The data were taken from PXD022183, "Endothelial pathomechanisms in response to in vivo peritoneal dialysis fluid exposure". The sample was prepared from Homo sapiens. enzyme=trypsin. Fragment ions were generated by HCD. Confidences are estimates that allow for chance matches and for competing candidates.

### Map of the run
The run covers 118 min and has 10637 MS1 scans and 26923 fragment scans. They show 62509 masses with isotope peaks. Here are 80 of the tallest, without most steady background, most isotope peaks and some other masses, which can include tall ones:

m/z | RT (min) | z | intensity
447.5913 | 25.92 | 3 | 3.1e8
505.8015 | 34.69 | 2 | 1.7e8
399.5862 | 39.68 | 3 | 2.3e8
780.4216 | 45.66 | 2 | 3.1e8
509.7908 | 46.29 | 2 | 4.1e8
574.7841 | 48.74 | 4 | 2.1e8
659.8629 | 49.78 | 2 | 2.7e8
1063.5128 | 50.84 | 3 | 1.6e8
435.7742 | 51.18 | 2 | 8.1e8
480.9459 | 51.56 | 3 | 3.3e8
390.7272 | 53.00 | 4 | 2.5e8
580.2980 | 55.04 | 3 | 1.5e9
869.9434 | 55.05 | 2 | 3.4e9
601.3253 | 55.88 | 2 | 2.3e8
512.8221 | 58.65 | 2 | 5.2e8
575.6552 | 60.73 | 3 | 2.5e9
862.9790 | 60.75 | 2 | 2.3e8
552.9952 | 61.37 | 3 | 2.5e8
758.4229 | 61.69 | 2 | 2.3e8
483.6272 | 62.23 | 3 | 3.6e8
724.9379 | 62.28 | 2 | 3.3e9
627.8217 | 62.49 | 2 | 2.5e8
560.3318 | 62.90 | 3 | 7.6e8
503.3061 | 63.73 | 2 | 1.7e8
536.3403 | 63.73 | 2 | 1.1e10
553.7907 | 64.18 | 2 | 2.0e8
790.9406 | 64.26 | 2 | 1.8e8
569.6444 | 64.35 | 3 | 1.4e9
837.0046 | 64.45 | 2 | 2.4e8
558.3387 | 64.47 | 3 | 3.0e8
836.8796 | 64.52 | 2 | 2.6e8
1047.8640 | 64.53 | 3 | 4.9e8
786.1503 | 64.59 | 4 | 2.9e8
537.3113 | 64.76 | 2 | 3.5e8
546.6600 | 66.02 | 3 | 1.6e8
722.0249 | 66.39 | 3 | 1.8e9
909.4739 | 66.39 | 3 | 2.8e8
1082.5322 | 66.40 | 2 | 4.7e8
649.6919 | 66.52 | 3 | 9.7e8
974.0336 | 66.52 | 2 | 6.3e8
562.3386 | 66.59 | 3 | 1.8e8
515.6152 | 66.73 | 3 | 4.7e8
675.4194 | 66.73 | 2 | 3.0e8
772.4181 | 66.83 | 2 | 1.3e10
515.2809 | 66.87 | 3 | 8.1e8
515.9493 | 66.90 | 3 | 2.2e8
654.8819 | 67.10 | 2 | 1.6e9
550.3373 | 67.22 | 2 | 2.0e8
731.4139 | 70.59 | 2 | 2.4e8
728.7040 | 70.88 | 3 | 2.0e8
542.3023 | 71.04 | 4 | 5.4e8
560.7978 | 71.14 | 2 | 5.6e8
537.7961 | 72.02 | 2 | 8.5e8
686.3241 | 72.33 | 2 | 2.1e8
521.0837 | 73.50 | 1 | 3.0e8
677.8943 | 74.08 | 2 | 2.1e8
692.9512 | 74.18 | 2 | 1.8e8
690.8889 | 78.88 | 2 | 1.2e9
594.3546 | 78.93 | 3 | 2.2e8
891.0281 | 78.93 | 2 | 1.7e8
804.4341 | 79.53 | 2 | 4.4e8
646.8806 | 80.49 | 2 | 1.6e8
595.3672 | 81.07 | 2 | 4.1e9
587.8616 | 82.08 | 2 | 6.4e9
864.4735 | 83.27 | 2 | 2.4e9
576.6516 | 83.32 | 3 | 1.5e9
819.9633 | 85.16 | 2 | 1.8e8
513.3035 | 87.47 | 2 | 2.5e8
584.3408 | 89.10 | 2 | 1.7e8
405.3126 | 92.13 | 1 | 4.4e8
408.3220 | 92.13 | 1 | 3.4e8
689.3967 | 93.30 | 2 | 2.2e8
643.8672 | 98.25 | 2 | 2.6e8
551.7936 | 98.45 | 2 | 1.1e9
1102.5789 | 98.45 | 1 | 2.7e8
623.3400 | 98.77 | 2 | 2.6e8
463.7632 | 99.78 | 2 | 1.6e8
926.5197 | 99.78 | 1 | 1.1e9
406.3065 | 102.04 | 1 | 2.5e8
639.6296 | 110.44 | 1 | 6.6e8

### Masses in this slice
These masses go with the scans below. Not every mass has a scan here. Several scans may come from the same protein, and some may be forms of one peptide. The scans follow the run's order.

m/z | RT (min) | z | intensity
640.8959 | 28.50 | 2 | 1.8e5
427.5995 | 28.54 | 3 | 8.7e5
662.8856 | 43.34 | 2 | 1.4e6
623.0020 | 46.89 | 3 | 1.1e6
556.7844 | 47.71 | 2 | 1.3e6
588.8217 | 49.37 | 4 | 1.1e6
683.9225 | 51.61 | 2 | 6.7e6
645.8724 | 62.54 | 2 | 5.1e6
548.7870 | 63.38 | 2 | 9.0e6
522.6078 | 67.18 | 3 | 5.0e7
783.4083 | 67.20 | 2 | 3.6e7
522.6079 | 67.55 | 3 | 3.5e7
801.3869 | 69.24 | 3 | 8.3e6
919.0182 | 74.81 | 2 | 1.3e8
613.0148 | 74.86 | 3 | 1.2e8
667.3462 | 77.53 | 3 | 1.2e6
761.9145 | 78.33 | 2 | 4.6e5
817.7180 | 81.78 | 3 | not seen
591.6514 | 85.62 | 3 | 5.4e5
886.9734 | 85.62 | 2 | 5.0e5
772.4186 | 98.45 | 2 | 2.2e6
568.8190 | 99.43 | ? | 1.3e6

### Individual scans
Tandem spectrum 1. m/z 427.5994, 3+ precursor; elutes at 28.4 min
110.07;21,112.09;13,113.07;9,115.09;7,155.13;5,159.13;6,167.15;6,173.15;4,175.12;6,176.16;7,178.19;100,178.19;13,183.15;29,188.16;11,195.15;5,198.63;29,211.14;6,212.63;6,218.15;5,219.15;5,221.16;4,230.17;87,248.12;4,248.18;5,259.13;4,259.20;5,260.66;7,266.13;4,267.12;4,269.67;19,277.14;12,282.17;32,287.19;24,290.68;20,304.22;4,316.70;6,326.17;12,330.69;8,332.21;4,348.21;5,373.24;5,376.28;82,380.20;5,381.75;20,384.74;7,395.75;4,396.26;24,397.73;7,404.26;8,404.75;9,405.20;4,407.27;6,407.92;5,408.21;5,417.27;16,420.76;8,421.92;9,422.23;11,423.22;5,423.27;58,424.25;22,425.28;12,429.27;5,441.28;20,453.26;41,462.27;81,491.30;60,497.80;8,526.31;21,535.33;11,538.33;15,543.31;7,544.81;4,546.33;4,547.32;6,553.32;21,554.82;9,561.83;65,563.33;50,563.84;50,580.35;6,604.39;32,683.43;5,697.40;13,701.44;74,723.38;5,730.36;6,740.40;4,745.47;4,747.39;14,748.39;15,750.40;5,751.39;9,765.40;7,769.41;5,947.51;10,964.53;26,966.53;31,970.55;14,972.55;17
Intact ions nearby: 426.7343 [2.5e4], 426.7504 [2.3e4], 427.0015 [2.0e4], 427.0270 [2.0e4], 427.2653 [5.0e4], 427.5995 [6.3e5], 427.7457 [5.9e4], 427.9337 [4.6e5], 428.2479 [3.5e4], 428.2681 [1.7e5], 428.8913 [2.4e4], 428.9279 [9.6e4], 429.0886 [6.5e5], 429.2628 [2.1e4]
Fragment matches: {"376.28": "y1 +K[TMT6plex]", "491.30": "y2 +D", "604.39": "y3 +L", "701.44": "y4 +P", "429.27": "y5++ +R", "497.80": "y6++ +H", "332.21": "y6+++", "287.19": "b1 +[TMT6plex]-G", "424.25": "b2 +H", "212.63": "b2++", "580.35": "b3 +R", "290.68": "b3++", "395.75": "b5++ +PL", "453.26": "b6++ +D", "683.43": "y4-H2O", "420.76": "y5-NH3++", "563.33": "b3-NH3", "282.17": "b3-NH3++", "330.69": "b4-NH3++", "259.20": "a1", "396.26": "a2", "421.92": "precursor-NH3+++", "326.17": "PLD internal", "110.07": "imm(H)", "112.09": "imm(R-NH3)", "230.17": "tag ion"}
Leading candidate: [TMT6plex]-GHRPLDK[TMT6plex] - 99%

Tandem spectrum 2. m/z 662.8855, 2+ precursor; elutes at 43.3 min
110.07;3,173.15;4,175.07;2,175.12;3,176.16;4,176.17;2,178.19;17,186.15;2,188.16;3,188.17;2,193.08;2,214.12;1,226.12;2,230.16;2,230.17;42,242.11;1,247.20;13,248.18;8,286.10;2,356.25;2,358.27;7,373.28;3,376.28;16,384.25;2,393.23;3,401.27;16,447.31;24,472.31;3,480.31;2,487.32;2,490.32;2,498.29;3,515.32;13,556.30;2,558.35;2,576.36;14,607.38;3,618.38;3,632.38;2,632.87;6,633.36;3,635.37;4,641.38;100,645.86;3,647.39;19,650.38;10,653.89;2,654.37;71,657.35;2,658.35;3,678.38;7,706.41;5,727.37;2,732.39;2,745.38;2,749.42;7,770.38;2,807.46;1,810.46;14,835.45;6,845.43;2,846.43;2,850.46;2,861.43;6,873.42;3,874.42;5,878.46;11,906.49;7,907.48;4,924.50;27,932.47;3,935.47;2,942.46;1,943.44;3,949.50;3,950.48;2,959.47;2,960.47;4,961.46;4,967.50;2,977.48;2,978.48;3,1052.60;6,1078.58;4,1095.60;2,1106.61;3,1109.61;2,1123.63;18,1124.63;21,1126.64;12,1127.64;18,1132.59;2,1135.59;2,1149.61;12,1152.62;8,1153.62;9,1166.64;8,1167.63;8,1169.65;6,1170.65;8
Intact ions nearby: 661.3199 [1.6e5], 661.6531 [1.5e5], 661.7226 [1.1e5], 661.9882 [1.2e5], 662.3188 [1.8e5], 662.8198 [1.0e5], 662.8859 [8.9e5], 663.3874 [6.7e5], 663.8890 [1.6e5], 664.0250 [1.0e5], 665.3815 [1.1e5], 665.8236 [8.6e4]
Fragment matches: {"376.28": "y1 +K[TMT6plex]", "447.31": "y2 +A", "576.36": "y3 +E", "749.42": "b5", "878.46": "b6 +E", "949.50": "b7 +A", "358.27": "y1-H2O", "558.35": "y3-H2O", "850.46": "a6", "653.89": "precursor-H2O++", "654.37": "precursor-NH3++", "110.07": "imm(H)", "230.17": "tag ion"}
Leading candidate: [TMT6plex]-EGVPHEAK[TMT6plex] - 35%

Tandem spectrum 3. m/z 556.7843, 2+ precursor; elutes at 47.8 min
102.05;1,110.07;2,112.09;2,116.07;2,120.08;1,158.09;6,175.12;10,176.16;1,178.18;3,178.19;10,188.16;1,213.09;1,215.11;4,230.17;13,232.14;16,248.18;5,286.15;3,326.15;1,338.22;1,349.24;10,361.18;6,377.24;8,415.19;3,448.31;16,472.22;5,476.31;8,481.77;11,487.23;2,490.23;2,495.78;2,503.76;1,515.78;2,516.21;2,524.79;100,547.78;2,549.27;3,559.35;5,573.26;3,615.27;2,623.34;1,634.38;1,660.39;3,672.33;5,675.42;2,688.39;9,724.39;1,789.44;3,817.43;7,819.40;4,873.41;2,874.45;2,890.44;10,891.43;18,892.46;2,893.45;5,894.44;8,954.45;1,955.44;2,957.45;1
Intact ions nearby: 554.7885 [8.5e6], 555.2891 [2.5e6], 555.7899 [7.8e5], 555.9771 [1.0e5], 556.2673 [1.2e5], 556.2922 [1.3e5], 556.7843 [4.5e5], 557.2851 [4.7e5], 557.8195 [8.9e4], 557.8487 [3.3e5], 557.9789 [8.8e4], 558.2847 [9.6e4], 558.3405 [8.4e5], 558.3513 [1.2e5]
Fragment matches: {"175.12": "y1 +R", "232.14": "y2 +G", "361.18": "y3 +E", "490.23": "y4 +E", "377.24": "b1 +[TMT6plex]-F", "476.31": "b2 +V", "623.34": "b3 +M[Oxidation]", "158.09": "y1-NH3", "215.11": "y2-NH3", "472.22": "y4-H2O", "573.26": "y5-CH4SO", "672.33": "y6-CH4SO", "559.35": "b3-CH4SO", "688.39": "b4-CH4SO", "817.43": "b5-CH4SO", "874.45": "b6-CH4SO", "349.24": "a1", "448.31": "a2", "524.79": "precursor-CH4SO++", "547.78": "precursor-H2O++", "102.05": "imm(E)", "112.09": "imm(R-NH3)", "120.08": "imm(F)", "230.17": "tag ion"}
Leading candidate: [TMT6plex]-FVM[Oxidation]EEGR - 99%

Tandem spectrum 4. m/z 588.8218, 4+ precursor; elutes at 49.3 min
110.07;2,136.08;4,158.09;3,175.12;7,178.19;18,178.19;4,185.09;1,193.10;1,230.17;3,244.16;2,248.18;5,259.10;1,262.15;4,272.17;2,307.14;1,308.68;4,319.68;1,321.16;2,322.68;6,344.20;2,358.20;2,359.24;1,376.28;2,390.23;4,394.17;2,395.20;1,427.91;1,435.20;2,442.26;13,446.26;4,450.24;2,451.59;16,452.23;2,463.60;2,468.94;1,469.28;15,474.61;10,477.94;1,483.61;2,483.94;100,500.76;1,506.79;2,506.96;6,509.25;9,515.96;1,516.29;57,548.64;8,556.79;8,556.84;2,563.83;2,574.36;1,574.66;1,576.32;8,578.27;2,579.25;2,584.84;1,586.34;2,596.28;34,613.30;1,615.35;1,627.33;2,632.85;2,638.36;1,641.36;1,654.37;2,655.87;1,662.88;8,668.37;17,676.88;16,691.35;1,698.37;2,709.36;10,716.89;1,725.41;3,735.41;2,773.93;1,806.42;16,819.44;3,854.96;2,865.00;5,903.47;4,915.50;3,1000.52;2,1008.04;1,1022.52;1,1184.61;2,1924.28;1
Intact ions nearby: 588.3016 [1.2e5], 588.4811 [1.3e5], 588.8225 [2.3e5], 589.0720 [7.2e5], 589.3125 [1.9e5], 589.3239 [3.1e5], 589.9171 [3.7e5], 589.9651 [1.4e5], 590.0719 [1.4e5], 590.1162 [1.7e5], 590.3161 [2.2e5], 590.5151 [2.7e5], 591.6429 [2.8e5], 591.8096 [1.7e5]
Fragment matches: {"175.12": "y1 +R", "395.20": "y3 +GY", "452.23": "y4 +G", "509.25": "y5 +G", "596.28": "y6 +S", "709.36": "y7 +I", "806.42": "y8 +P", "903.47": "y9 +P", "1000.52": "y10 +P", "500.76": "y10++", "1184.61": "y12 +P[Oxidation]A", "819.44": "y16++", "854.96": "y17++ +A", "322.68": "b3++ +[TMT6plex]-REE", "358.20": "b4++ +A", "450.24": "b6++ +PS", "506.79": "b7++ +L", "584.84": "b8++ +R", "390.23": "b8+++", "641.36": "b9++ +P[Oxidation]", "427.91": "b9+++", "676.88": "b10++ +A", "451.59": "b10+++", "725.41": "b11++ +P", "483.94": "b11+++", "773.93": "b12++ +P", "516.29": "b12+++", "548.64": "b13+++ +P", "586.34": "b14+++ +I", "615.35": "b15+++ +S", "1008.04": "b18++ +GGG", "158.09": "y1-NH3", "321.16": "y2-NH3", "435.20": "y4-NH3", "578.27": "y6-H2O", "579.25": "y6-NH3", "691.35": "y7-H2O", "627.33": "b3-NH3", "698.37": "b4-NH3", "576.32": "b8-NH3++", "632.85": "b9-NH3++", "668.37": "b10-NH3++", "716.89": "b11-NH3++", "185.09": "PS internal", "259.10": "SGGG internal", "638.36": "PSLRP[Oxidation]A internal", "136.08": "imm(Y)", "230.17": "tag ion"}
Leading candidate: [TMT6plex]-REEAPSLRP[Oxidation]APPPISGGGYR - 90%

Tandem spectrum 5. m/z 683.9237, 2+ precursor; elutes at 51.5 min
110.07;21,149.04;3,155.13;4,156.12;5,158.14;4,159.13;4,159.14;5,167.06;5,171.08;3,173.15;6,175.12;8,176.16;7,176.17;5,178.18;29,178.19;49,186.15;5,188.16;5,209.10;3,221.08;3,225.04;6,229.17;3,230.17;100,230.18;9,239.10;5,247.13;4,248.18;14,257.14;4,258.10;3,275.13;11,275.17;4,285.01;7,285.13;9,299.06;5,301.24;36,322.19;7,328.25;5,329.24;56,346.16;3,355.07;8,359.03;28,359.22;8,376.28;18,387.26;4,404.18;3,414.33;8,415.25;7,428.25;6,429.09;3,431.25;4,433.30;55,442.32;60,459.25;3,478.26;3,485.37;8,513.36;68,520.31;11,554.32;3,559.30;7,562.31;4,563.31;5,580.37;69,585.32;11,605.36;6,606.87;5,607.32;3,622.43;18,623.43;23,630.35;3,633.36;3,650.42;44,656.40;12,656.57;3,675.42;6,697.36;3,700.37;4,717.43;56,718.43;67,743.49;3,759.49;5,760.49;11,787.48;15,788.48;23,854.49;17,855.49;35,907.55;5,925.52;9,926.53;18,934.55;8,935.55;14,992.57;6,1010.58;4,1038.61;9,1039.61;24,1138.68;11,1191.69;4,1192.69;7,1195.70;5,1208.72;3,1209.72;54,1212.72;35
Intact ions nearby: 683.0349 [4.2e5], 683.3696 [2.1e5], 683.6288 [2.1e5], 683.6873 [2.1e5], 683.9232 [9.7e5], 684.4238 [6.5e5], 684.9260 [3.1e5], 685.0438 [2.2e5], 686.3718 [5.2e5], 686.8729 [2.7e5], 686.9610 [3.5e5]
Fragment matches: {"376.28": "y1 +K[TMT6plex]", "433.30": "y2 +G", "580.37": "y3 +F", "717.43": "y4 +H", "359.22": "y4++", "854.49": "y5 +H", "925.52": "y6 +A", "1038.61": "y7 +L", "329.24": "b1 +[TMT6plex]-V", "442.32": "b2 +L", "513.36": "b3 +A", "650.42": "b4 +H", "787.48": "b5 +H", "934.55": "b6 +F", "301.24": "a1", "414.33": "a2", "485.37": "a3", "622.43": "a4", "759.49": "a5", "322.19": "LAH internal", "346.16": "AHH internal", "459.25": "LAHH internal", "110.07": "imm(H)", "230.17": "tag ion"}
Leading candidate: [TMT6plex]-VLAHHFGK[TMT6plex] - 99%

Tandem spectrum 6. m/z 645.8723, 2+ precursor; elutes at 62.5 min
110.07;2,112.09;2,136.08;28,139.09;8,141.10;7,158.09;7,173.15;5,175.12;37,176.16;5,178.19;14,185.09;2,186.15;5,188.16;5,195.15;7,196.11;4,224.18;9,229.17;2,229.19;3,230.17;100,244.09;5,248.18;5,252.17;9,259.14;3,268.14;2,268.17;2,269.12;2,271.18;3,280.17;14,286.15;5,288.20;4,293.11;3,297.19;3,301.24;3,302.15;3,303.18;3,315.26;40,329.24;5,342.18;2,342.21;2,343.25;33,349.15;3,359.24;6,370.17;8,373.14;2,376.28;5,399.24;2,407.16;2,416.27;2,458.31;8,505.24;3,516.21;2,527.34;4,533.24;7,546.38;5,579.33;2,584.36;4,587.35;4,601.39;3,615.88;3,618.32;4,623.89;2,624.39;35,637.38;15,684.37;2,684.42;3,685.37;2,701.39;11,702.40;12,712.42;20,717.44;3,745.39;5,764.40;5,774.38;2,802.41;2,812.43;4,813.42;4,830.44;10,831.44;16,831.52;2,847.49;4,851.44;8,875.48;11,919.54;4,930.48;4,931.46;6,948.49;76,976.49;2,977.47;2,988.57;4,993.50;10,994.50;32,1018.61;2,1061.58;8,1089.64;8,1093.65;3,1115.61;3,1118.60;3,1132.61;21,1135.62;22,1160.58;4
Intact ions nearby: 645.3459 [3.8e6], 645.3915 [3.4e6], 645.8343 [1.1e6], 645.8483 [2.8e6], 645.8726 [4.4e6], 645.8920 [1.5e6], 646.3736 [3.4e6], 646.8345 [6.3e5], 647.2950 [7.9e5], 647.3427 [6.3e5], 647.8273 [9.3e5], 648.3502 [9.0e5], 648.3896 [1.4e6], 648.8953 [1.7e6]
Fragment matches: {"175.12": "y1 +R", "303.18": "y2 +Q", "579.33": "y4 +YL", "764.40": "y6 +GQ", "851.44": "y7 +S", "948.49": "y8 +P", "343.25": "b1 +[TMT6plex]-L", "527.34": "b3 +PS", "584.36": "b4 +G", "712.42": "b5 +Q", "875.48": "b6 +Y", "988.57": "b7 +L", "158.09": "y1-NH3", "286.15": "y2-NH3", "399.24": "y3-NH3", "930.48": "y8-H2O", "931.46": "y8-NH3", "315.26": "a1", "684.42": "a5", "847.49": "a6", "349.15": "GQY internal", "370.17": "PSGQ internal", "533.24": "PSGQY internal", "112.09": "imm(R-NH3)", "136.08": "imm(Y)", "230.17": "tag ion"}
Leading candidate: [TMT6plex]-LPSGQYLQR - 99%

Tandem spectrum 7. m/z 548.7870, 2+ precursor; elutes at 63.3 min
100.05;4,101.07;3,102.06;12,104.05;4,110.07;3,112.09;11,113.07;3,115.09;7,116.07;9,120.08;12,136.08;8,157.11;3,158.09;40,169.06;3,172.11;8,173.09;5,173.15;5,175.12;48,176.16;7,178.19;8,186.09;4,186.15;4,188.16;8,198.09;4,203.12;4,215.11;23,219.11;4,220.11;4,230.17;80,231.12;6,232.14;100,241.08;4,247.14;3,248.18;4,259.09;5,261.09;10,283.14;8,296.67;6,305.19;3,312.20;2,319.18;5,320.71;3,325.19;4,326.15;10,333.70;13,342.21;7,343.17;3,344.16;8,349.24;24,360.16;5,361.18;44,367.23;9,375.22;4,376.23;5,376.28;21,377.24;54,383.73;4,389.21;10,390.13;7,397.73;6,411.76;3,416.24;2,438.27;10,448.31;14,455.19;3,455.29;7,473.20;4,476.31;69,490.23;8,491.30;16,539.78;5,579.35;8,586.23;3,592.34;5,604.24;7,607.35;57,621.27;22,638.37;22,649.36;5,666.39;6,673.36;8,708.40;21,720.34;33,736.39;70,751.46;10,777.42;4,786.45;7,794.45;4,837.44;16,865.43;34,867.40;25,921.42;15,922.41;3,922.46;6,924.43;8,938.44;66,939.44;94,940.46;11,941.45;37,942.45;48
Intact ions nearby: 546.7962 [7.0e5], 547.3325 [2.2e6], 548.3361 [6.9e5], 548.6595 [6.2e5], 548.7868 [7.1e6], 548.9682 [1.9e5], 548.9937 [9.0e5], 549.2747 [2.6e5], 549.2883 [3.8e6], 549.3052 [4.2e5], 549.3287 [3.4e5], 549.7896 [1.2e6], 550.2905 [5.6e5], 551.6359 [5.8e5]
Relative to scan 3, this peptide measures about 15.99 Da lighter. The peaks in common include scan 3's b1, b2, y1, y2, y3 and y4. Moved by the same mass: that scan's b3 to 607.35.
Fragment matches: {"175.12": "y1 +R", "232.14": "y2 +G", "361.18": "y3 +E", "490.23": "y4 +E", "621.27": "y5 +M", "720.34": "y6 +V", "377.24": "b1 +[TMT6plex]-F", "476.31": "b2 +V", "607.35": "b3 +M", "736.39": "b4 +E", "865.43": "b5 +E", "922.46": "b6 +G", "157.11": "y1-H2O", "158.09": "y1-NH3", "215.11": "y2-NH3", "343.17": "y3-H2O", "344.16": "y3-NH3", "473.20": "y4-NH3", "604.24": "y5-NH3", "349.24": "a1", "448.31": "a2", "579.35": "a3", "708.40": "a4", "837.44": "a5", "539.78": "precursor-H2O++", "203.12": "VM-CO internal", "231.12": "VM internal", "241.08": "EE-H2O internal", "259.09": "EE internal", "261.09": "ME internal", "360.16": "VME internal", "390.13": "MEE internal", "102.06": "imm(E)", "104.05": "imm(M)", "112.09": "imm(R-NH3)", "120.08": "imm(F)", "230.17": "tag ion"}
Leading candidate: [TMT6plex]-FVMEEGR - 99%

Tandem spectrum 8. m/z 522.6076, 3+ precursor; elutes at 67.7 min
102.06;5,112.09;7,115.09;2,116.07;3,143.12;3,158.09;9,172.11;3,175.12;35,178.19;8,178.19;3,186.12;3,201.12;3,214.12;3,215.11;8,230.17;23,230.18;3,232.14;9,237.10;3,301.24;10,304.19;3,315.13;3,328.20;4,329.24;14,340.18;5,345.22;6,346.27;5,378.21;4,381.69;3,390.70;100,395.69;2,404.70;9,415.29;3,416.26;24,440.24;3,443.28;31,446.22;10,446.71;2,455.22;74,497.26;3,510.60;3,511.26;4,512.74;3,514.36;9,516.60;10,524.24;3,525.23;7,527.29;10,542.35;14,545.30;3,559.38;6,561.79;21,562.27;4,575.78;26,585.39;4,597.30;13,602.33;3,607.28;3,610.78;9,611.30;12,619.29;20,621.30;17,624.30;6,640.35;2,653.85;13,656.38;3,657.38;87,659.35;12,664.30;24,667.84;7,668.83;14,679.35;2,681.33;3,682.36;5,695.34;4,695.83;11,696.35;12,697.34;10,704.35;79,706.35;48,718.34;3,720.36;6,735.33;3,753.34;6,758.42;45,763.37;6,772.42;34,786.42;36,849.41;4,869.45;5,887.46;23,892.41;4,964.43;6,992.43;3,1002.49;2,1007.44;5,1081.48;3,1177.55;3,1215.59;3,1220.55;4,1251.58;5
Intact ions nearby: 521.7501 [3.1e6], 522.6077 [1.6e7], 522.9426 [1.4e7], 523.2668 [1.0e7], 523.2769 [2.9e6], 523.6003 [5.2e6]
Fragment matches: {"175.12": "y1 +R", "232.14": "y2 +G", "345.22": "y3 +L", "416.26": "y4 +A", "545.30": "y5 +E", "602.33": "y6 +G", "659.35": "y7 +G", "758.42": "y8 +V", "455.22": "y9++ +E[Cation:Na]", "512.74": "y10++ +D", "562.27": "y11++ +V", "619.29": "y12++ +N", "329.24": "b1 +[TMT6plex]-V", "443.28": "b2 +N", "542.35": "b3 +V", "657.38": "b4 +D", "158.09": "y1-NH3", "215.11": "y2-NH3", "328.20": "y3-NH3", "527.29": "y5-H2O", "892.41": "y9-NH3", "446.22": "y9-H2O++", "446.71": "y9-NH3++", "1007.44": "y10-NH3", "1220.55": "y12-NH3", "610.78": "y12-NH3++", "640.35": "b4-NH3", "301.24": "a1", "415.29": "a2", "514.36": "a3", "516.60": "precursor-H2O+++", "186.12": "NV-CO internal", "214.12": "NV internal", "315.13": "GGEA internal", "102.06": "imm(E)", "112.09": "imm(R-NH3)", "230.17": "tag ion"}
Leading candidate: [TMT6plex]-VNVDEVGGEALGR, carrying a sodium ion in place of a proton (+21.982 Da) at an undetermined site - 90%

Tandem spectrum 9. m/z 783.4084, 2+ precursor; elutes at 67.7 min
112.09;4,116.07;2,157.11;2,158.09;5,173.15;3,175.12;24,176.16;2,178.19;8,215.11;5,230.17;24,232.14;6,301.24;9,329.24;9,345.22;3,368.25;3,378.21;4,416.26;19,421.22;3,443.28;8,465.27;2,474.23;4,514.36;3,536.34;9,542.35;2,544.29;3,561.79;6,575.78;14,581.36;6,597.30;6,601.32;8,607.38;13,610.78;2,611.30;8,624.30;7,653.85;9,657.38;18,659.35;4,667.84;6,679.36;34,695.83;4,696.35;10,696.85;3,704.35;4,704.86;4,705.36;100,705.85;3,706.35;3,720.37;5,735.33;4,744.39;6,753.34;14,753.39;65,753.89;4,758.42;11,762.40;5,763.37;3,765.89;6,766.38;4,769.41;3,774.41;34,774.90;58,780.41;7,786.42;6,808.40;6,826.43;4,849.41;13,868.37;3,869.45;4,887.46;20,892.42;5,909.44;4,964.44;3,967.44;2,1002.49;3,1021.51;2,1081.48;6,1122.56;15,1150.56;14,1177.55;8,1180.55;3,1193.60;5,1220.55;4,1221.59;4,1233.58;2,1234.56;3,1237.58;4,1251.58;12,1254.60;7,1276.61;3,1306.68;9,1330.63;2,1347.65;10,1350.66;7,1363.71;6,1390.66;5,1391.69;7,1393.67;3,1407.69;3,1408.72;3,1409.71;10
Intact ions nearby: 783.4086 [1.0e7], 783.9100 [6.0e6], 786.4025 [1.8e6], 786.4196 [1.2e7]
The same neutral mass as scan 8, in a different charge state and at about the same time. A modification may sit on another residue here, which would move the fragments between the two sites. Recurring here: that scan's b2, b3, y1, y2, y3, y4, y7 and y8.
Fragment matches: {"175.12": "y1 +R", "232.14": "y2 +G", "345.22": "y3 +L", "416.26": "y4 +A", "659.35": "y7 +GGE", "758.42": "y8 +V", "887.46": "y9 +E", "1237.58": "y12 +NVD[Cation:Na]", "329.24": "b1 +[TMT6plex]-V", "443.28": "b2 +N", "542.35": "b3 +V", "679.36": "b4 +D[Cation:Na]", "808.40": "b5 +E", "1021.51": "b8 +VGG", "1150.56": "b9 +E", "1221.59": "b10 +A", "1391.69": "b12 +LG", "157.11": "y1-H2O", "158.09": "y1-NH3", "215.11": "y2-NH3", "869.45": "y9-H2O", "1220.55": "y12-NH3", "610.78": "y12-NH3++", "301.24": "a1", "514.36": "a3", "780.41": "a5", "1122.56": "a9", "1193.60": "a10", "1363.71": "a12", "774.41": "precursor-H2O++", "774.90": "precursor-NH3++", "112.09": "imm(R-NH3)", "230.17": "tag ion"}
Leading candidate: [TMT6plex]-VNVDEVGGEALGR with a sodium ion in place of a proton (+21.982 Da) (unlocalised) - 90%

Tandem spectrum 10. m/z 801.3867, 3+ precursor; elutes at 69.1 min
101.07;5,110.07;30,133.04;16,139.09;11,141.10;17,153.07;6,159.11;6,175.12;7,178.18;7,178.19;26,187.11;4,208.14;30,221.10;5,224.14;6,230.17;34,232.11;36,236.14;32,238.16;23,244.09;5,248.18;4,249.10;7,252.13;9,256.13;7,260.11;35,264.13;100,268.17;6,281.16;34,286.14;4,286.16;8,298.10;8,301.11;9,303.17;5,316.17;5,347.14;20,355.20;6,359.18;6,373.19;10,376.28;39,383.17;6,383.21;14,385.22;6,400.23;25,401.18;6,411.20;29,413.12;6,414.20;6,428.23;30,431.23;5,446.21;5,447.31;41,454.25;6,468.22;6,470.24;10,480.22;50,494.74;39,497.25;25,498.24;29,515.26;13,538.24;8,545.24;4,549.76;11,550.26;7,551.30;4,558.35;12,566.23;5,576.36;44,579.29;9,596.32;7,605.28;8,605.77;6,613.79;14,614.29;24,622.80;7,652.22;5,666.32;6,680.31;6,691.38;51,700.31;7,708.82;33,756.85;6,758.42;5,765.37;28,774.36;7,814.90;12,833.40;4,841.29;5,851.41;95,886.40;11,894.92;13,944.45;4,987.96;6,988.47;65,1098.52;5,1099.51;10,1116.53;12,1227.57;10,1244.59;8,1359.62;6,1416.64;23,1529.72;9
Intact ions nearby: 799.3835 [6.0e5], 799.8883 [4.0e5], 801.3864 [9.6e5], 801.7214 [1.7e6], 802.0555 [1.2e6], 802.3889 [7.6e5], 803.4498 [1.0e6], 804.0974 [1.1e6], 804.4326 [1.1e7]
Fragment matches: no assignments
Leading candidate: unidentified

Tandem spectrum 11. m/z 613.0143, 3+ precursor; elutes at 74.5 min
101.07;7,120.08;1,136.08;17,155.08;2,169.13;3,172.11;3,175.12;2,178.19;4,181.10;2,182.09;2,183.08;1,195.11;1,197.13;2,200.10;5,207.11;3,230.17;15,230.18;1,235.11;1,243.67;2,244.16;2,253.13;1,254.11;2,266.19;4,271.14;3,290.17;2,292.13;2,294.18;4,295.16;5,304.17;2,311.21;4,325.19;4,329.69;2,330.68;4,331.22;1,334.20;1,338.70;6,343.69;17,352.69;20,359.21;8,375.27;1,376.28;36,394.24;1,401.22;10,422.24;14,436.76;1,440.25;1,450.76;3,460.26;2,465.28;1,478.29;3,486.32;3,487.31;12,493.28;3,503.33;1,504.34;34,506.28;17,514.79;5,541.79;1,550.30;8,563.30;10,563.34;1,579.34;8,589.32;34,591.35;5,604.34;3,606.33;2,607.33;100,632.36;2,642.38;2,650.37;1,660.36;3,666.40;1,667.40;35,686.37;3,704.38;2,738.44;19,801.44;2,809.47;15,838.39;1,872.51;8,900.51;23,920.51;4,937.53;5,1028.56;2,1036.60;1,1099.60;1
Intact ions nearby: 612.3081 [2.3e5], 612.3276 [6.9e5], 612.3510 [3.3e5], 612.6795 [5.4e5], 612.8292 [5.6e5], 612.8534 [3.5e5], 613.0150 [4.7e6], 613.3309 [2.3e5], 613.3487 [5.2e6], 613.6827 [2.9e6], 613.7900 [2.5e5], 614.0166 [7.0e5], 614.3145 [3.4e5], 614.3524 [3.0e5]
Fragment matches: {"376.28": "y1 +K[TMT6plex]", "504.34": "y2 +Q", "667.40": "y3 +Y", "334.20": "y3++", "738.44": "y4 +A", "809.47": "y5 +A", "937.53": "y6 +Q", "1036.60": "y7 +V", "359.21": "b1 +[TMT6plex]-E", "506.28": "b2 +F", "607.33": "b3 +T", "704.38": "b4 +P", "801.44": "b5 +P", "900.51": "b6 +V", "1028.56": "b7 +Q", "1099.60": "b8 +A", "486.32": "y2-H2O", "487.31": "y2-NH3", "244.16": "y2-NH3++", "650.37": "y3-NH3", "920.51": "y6-NH3", "589.32": "b3-H2O", "686.37": "b4-H2O", "331.22": "a1", "478.29": "a2", "579.34": "a3", "872.51": "a6", "169.13": "PV-CO internal", "172.11": "QA-CO internal", "195.11": "PP internal", "197.13": "PV internal", "200.10": "QA internal", "207.11": "AY-CO internal", "235.11": "AY internal", "271.14": "QAA internal", "292.13": "YQ internal", "294.18": "PPV internal", "325.19": "PVQ internal", "422.24": "PPVQ internal", "493.28": "PPVQA internal", "101.07": "imm(Q)", "120.08": "imm(F)", "136.08": "imm(Y)", "230.17": "tag ion"}
Leading candidate: [TMT6plex]-EFTPPVQAAYQK[TMT6plex] - 99%

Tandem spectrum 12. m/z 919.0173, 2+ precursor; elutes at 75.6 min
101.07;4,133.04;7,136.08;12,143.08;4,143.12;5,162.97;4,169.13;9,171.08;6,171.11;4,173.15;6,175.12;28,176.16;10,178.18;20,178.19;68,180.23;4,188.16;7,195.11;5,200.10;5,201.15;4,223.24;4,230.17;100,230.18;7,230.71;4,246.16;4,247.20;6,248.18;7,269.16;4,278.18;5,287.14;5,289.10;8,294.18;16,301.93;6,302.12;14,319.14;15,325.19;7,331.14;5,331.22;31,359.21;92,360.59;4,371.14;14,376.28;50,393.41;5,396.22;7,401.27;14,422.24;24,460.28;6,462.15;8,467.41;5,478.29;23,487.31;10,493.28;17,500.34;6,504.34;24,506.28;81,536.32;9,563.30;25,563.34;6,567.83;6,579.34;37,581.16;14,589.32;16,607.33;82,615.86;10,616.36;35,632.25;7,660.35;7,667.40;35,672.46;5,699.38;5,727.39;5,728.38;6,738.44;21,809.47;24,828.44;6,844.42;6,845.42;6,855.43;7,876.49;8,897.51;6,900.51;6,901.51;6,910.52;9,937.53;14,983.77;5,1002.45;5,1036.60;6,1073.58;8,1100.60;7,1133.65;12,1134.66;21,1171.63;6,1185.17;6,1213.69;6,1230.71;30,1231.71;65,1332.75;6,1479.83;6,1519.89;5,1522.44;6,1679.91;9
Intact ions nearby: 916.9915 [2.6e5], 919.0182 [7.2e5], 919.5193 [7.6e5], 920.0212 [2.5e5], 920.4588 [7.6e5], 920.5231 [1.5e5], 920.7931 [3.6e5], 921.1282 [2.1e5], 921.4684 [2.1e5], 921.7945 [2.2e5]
The same neutral mass as scan 11, in a different charge state. Shared peaks include scan 11's b6, y1, y2, y3, y4, y5, y6 and y7.
Fragment matches: {"376.28": "y1 +K[TMT6plex]", "504.34": "y2 +Q", "667.40": "y3 +Y", "738.44": "y4 +A", "809.47": "y5 +A", "937.53": "y6 +Q", "1036.60": "y7 +V", "1133.65": "y8 +P", "1230.71": "y9 +P", "615.86": "y9++", "359.21": "b1 +[TMT6plex]-E", "506.28": "b2 +F", "607.33": "b3 +T", "900.51": "b6 +PPV", "487.31": "y2-NH3", "1213.69": "y9-NH3", "589.32": "b3-H2O", "331.22": "a1", "478.29": "a2", "579.34": "a3", "143.08": "AA internal", "195.11": "PP internal", "200.10": "QA internal", "294.18": "PPV internal", "325.19": "PVQ internal", "396.22": "PVQA internal", "422.24": "PPVQ internal", "493.28": "PPVQA internal", "101.07": "imm(Q)", "136.08": "imm(Y)", "230.17": "tag ion", "901.51": "b6 isotope"}
Leading candidate: [TMT6plex]-EFTPPVQAAYQK[TMT6plex] - 99%

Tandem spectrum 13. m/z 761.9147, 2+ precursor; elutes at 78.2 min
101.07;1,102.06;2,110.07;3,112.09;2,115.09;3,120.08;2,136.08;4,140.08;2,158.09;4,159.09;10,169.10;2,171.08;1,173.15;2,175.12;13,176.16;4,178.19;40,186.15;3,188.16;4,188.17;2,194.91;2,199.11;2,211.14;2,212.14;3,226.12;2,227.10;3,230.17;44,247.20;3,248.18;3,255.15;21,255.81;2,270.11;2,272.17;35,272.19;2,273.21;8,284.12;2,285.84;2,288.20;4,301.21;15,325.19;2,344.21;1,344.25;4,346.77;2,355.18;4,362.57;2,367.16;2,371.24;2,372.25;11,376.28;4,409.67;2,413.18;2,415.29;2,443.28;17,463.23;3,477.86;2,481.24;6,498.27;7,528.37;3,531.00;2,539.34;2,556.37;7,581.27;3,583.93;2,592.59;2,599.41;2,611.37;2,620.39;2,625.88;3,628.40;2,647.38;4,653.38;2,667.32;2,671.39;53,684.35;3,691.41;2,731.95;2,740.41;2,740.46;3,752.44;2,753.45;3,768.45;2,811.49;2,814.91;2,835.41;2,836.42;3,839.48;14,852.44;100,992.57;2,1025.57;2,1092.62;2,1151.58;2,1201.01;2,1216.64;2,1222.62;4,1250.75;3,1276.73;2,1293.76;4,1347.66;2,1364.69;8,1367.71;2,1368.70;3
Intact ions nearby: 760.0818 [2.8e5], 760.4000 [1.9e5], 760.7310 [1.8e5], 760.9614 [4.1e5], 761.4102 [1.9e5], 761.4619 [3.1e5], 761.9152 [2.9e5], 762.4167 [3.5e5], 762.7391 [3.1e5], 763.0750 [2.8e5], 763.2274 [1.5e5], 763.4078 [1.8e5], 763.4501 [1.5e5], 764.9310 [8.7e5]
Fragment matches: {"175.12": "y1 +R", "272.17": "y2 +P", "498.27": "y4 +PE", "684.35": "y5 +W", "852.44": "y7 +PA", "1222.62": "y11", "301.21": "b1 +[TMT6plex]-A", "372.25": "b2 +A", "443.28": "b3 +A", "556.37": "b4 +L", "671.39": "b5 +D", "768.45": "b6 +P", "839.48": "b7 +A", "1025.57": "b8 +W", "158.09": "y1-NH3", "255.15": "y2-NH3", "481.24": "y4-NH3", "667.32": "y5-NH3", "835.41": "y7-NH3", "653.38": "b5-H2O", "273.21": "a1", "344.25": "a2", "415.29": "a3", "528.37": "a4", "811.49": "a7", "169.10": "PA internal", "199.11": "PE-CO internal", "227.10": "PE internal", "284.12": "DPA internal", "355.18": "PAW internal", "413.18": "WPE internal", "581.27": "PAWPE internal", "102.06": "imm(E)", "112.09": "imm(R-NH3)", "159.09": "imm(W)", "230.17": "tag ion", "836.42": "y7-NH3 isotope"}
Leading candidate: [TMT6plex]-AAALDPAWPEPR - 99%

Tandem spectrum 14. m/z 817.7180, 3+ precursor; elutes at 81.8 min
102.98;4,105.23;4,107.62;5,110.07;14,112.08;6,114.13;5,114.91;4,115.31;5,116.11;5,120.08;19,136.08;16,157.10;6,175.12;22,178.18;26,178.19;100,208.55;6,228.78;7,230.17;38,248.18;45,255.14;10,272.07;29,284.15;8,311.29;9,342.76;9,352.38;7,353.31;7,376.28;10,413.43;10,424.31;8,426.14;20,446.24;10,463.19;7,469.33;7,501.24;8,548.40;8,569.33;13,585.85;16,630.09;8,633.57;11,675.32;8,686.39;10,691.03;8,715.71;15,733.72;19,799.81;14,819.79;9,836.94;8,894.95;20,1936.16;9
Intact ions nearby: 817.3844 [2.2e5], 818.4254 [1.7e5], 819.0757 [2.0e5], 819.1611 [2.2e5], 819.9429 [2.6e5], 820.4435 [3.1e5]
Fragment matches: no assignments
Leading candidate: no confident match

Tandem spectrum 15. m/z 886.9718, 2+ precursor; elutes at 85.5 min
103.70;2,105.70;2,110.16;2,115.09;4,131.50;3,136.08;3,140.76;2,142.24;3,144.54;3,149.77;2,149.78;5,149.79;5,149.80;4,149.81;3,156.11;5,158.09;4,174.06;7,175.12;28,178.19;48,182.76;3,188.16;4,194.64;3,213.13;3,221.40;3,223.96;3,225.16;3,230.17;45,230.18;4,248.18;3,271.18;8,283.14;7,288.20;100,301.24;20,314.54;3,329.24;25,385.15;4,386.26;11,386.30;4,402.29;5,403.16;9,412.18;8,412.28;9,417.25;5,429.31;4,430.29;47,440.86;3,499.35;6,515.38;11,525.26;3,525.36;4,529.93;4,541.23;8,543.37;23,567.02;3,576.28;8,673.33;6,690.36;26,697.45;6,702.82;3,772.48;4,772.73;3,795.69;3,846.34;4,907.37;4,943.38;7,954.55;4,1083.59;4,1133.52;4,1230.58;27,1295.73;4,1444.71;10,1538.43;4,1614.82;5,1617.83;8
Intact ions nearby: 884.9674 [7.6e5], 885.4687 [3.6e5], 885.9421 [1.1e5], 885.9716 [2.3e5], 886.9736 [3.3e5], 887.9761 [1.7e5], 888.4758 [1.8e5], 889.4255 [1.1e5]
Fragment matches: {"175.12": "y1 +R", "288.20": "y2 +I", "690.36": "y5 +PW[Trp->Kynurenin]D", "1133.52": "y9", "1230.58": "y10 +P", "1444.71": "y12 +TL", "329.24": "b1 +[TMT6plex]-V", "430.29": "b2 +T", "543.37": "b3 +L", "697.45": "b5 +PG", "954.55": "b7 +QE", "1083.59": "b8 +E", "158.09": "y1-NH3", "271.18": "y2-NH3", "576.28": "y4-NH3", "673.33": "y5-NH3", "412.28": "b2-H2O", "525.36": "b3-H2O", "301.24": "a1", "402.29": "a2", "515.38": "a3", "283.14": "PGQ internal", "403.16": "PW[Trp->Kynurenin]D internal", "412.18": "PGQE internal", "541.23": "PGQEE internal", "230.17": "tag ion"}
Leading candidate: [TMT6plex]-VTLPGQEEPW[Trp->Kynurenin]DIR - 85%

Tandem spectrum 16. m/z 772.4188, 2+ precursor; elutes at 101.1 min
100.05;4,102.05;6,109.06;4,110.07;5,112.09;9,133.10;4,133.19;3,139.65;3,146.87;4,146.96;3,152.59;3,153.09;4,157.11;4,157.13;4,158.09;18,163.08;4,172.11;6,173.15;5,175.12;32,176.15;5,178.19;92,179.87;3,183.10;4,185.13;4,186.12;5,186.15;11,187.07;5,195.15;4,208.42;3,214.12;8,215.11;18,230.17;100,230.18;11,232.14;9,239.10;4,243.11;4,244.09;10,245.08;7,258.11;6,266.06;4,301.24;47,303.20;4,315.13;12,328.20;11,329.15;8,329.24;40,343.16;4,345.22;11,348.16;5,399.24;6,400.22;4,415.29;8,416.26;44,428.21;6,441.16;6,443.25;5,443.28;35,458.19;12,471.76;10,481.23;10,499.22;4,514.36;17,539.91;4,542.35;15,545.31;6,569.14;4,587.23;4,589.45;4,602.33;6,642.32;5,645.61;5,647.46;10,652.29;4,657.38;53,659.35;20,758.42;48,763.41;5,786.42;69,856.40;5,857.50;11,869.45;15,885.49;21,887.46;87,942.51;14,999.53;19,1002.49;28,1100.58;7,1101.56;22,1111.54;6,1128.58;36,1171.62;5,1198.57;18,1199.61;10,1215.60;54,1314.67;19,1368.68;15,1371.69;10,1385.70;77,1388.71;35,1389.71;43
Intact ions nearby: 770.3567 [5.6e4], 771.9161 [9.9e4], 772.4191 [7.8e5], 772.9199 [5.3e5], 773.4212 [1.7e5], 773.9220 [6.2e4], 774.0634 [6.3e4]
Against scan 8, the neutral mass is about 21.98 Da lighter. The peaks in common include that scan's y1, y2, y3, y4, y5, y6, y7 and y8.
Fragment matches: {"175.12": "y1 +R", "232.14": "y2 +G", "345.22": "y3 +L", "416.26": "y4 +A", "545.31": "y5 +E", "602.33": "y6 +G", "659.35": "y7 +G", "758.42": "y8 +V", "887.46": "y9 +E", "1002.49": "y10 +D", "1101.56": "y11 +V", "1215.60": "y12 +N", "329.24": "b1 +[TMT6plex]-V", "443.28": "b2 +N", "542.35": "b3 +V", "657.38": "b4 +D", "786.42": "b5 +E", "885.49": "b6 +V", "942.51": "b7 +G", "999.53": "b8 +G", "1128.58": "b9 +E", "1199.61": "b10 +A", "157.11": "y1-H2O", "158.09": "y1-NH3", "215.11": "y2-NH3", "328.20": "y3-NH3", "399.24": "y4-NH3", "642.32": "y7-NH3", "869.45": "y9-H2O", "1198.57": "y12-NH3", "1111.54": "b9-NH3", "301.24": "a1", "415.29": "a2", "514.36": "a3", "857.50": "a6", "1100.58": "a9", "1171.62": "a10", "763.41": "precursor-H2O++", "157.13": "AL-CO internal", "185.13": "AL internal", "186.12": "NV-CO internal", "187.07": "GE internal", "214.12": "NV internal", "244.09": "GGE internal", "245.08": "DE internal", "258.11": "GEA internal", "315.13": "GGEA internal", "329.15": "NVD internal", "343.16": "EVGG internal", "458.19": "NVDE internal", "102.05": "imm(E)", "112.09": "imm(R-NH3)", "230.17": "tag ion"}
Leading candidate: [TMT6plex]-VNVDEVGGEALGR - 99%

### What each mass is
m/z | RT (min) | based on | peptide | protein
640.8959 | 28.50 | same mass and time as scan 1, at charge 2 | [TMT6plex]-GHRPLDK[TMT6plex] | FGB
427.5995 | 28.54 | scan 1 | [TMT6plex]-GHRPLDK[TMT6plex] | FGB
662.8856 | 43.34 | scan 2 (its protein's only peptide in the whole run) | [TMT6plex]-EGVPHEAK[TMT6plex] (only a guess) | ZFYVE1, if the peptide is right (rests on one peptide)
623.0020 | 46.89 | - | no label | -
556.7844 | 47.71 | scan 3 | [TMT6plex]-FVM[Oxidation]EEGR | FBP1
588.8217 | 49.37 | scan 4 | [TMT6plex]-REEAPSLRP[Oxidation]APPPISGGGYR | FGB
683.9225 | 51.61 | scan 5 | [TMT6plex]-VLAHHFGK[TMT6plex] | HBB (or a close relative)
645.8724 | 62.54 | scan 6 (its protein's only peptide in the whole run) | [TMT6plex]-LPSGQYLQR | LARS2 (rests on one peptide)
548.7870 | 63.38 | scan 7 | [TMT6plex]-FVMEEGR | FBP1
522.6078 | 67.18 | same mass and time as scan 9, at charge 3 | [TMT6plex]-VNVDEVGGEALGR + a sodium ion in place of a proton (+21.982 Da) (site open) | HBB (or a close relative)
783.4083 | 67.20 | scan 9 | [TMT6plex]-VNVDEVGGEALGR + a sodium ion in place of a proton (+21.982 Da) (site open) | HBB (or a close relative)
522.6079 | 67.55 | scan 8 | [TMT6plex]-VNVDEVGGEALGR + a sodium ion in place of a proton (+21.982 Da) (site open) | HBB (or a close relative)
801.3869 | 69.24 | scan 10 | no label | -
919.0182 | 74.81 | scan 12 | [TMT6plex]-EFTPPVQAAYQK[TMT6plex] | HBB (or a close relative)
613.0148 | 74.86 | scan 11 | [TMT6plex]-EFTPPVQAAYQK[TMT6plex] | HBB (or a close relative)
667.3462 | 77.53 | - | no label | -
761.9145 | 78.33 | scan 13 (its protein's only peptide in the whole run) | [TMT6plex]-AAALDPAWPEPR | TTC5 (rests on one peptide)
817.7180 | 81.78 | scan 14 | no label | -
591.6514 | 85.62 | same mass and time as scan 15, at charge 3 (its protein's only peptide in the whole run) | [TMT6plex]-VTLPGQEEPW[Trp->Kynurenin]DIR | URM1 (rests on one peptide)
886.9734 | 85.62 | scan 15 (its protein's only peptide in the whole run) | [TMT6plex]-VTLPGQEEPW[Trp->Kynurenin]DIR | URM1 (rests on one peptide)
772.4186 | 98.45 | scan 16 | [TMT6plex]-VNVDEVGGEALGR | HBB (or a close relative)
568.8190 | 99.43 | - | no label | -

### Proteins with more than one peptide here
- Scans 1 and 4: 2 peptides of Fibrinogen beta chain (FGB, P02675). These scans cover residues 45-51 and 53-72 of its 491 residues.
- Scans 5, 8, 9, 11, 12 and 16: 3 peptides of Hemoglobin subunit beta (HBB, P68871). These scans cover residues 19-31 and 114-133 of its 147 residues.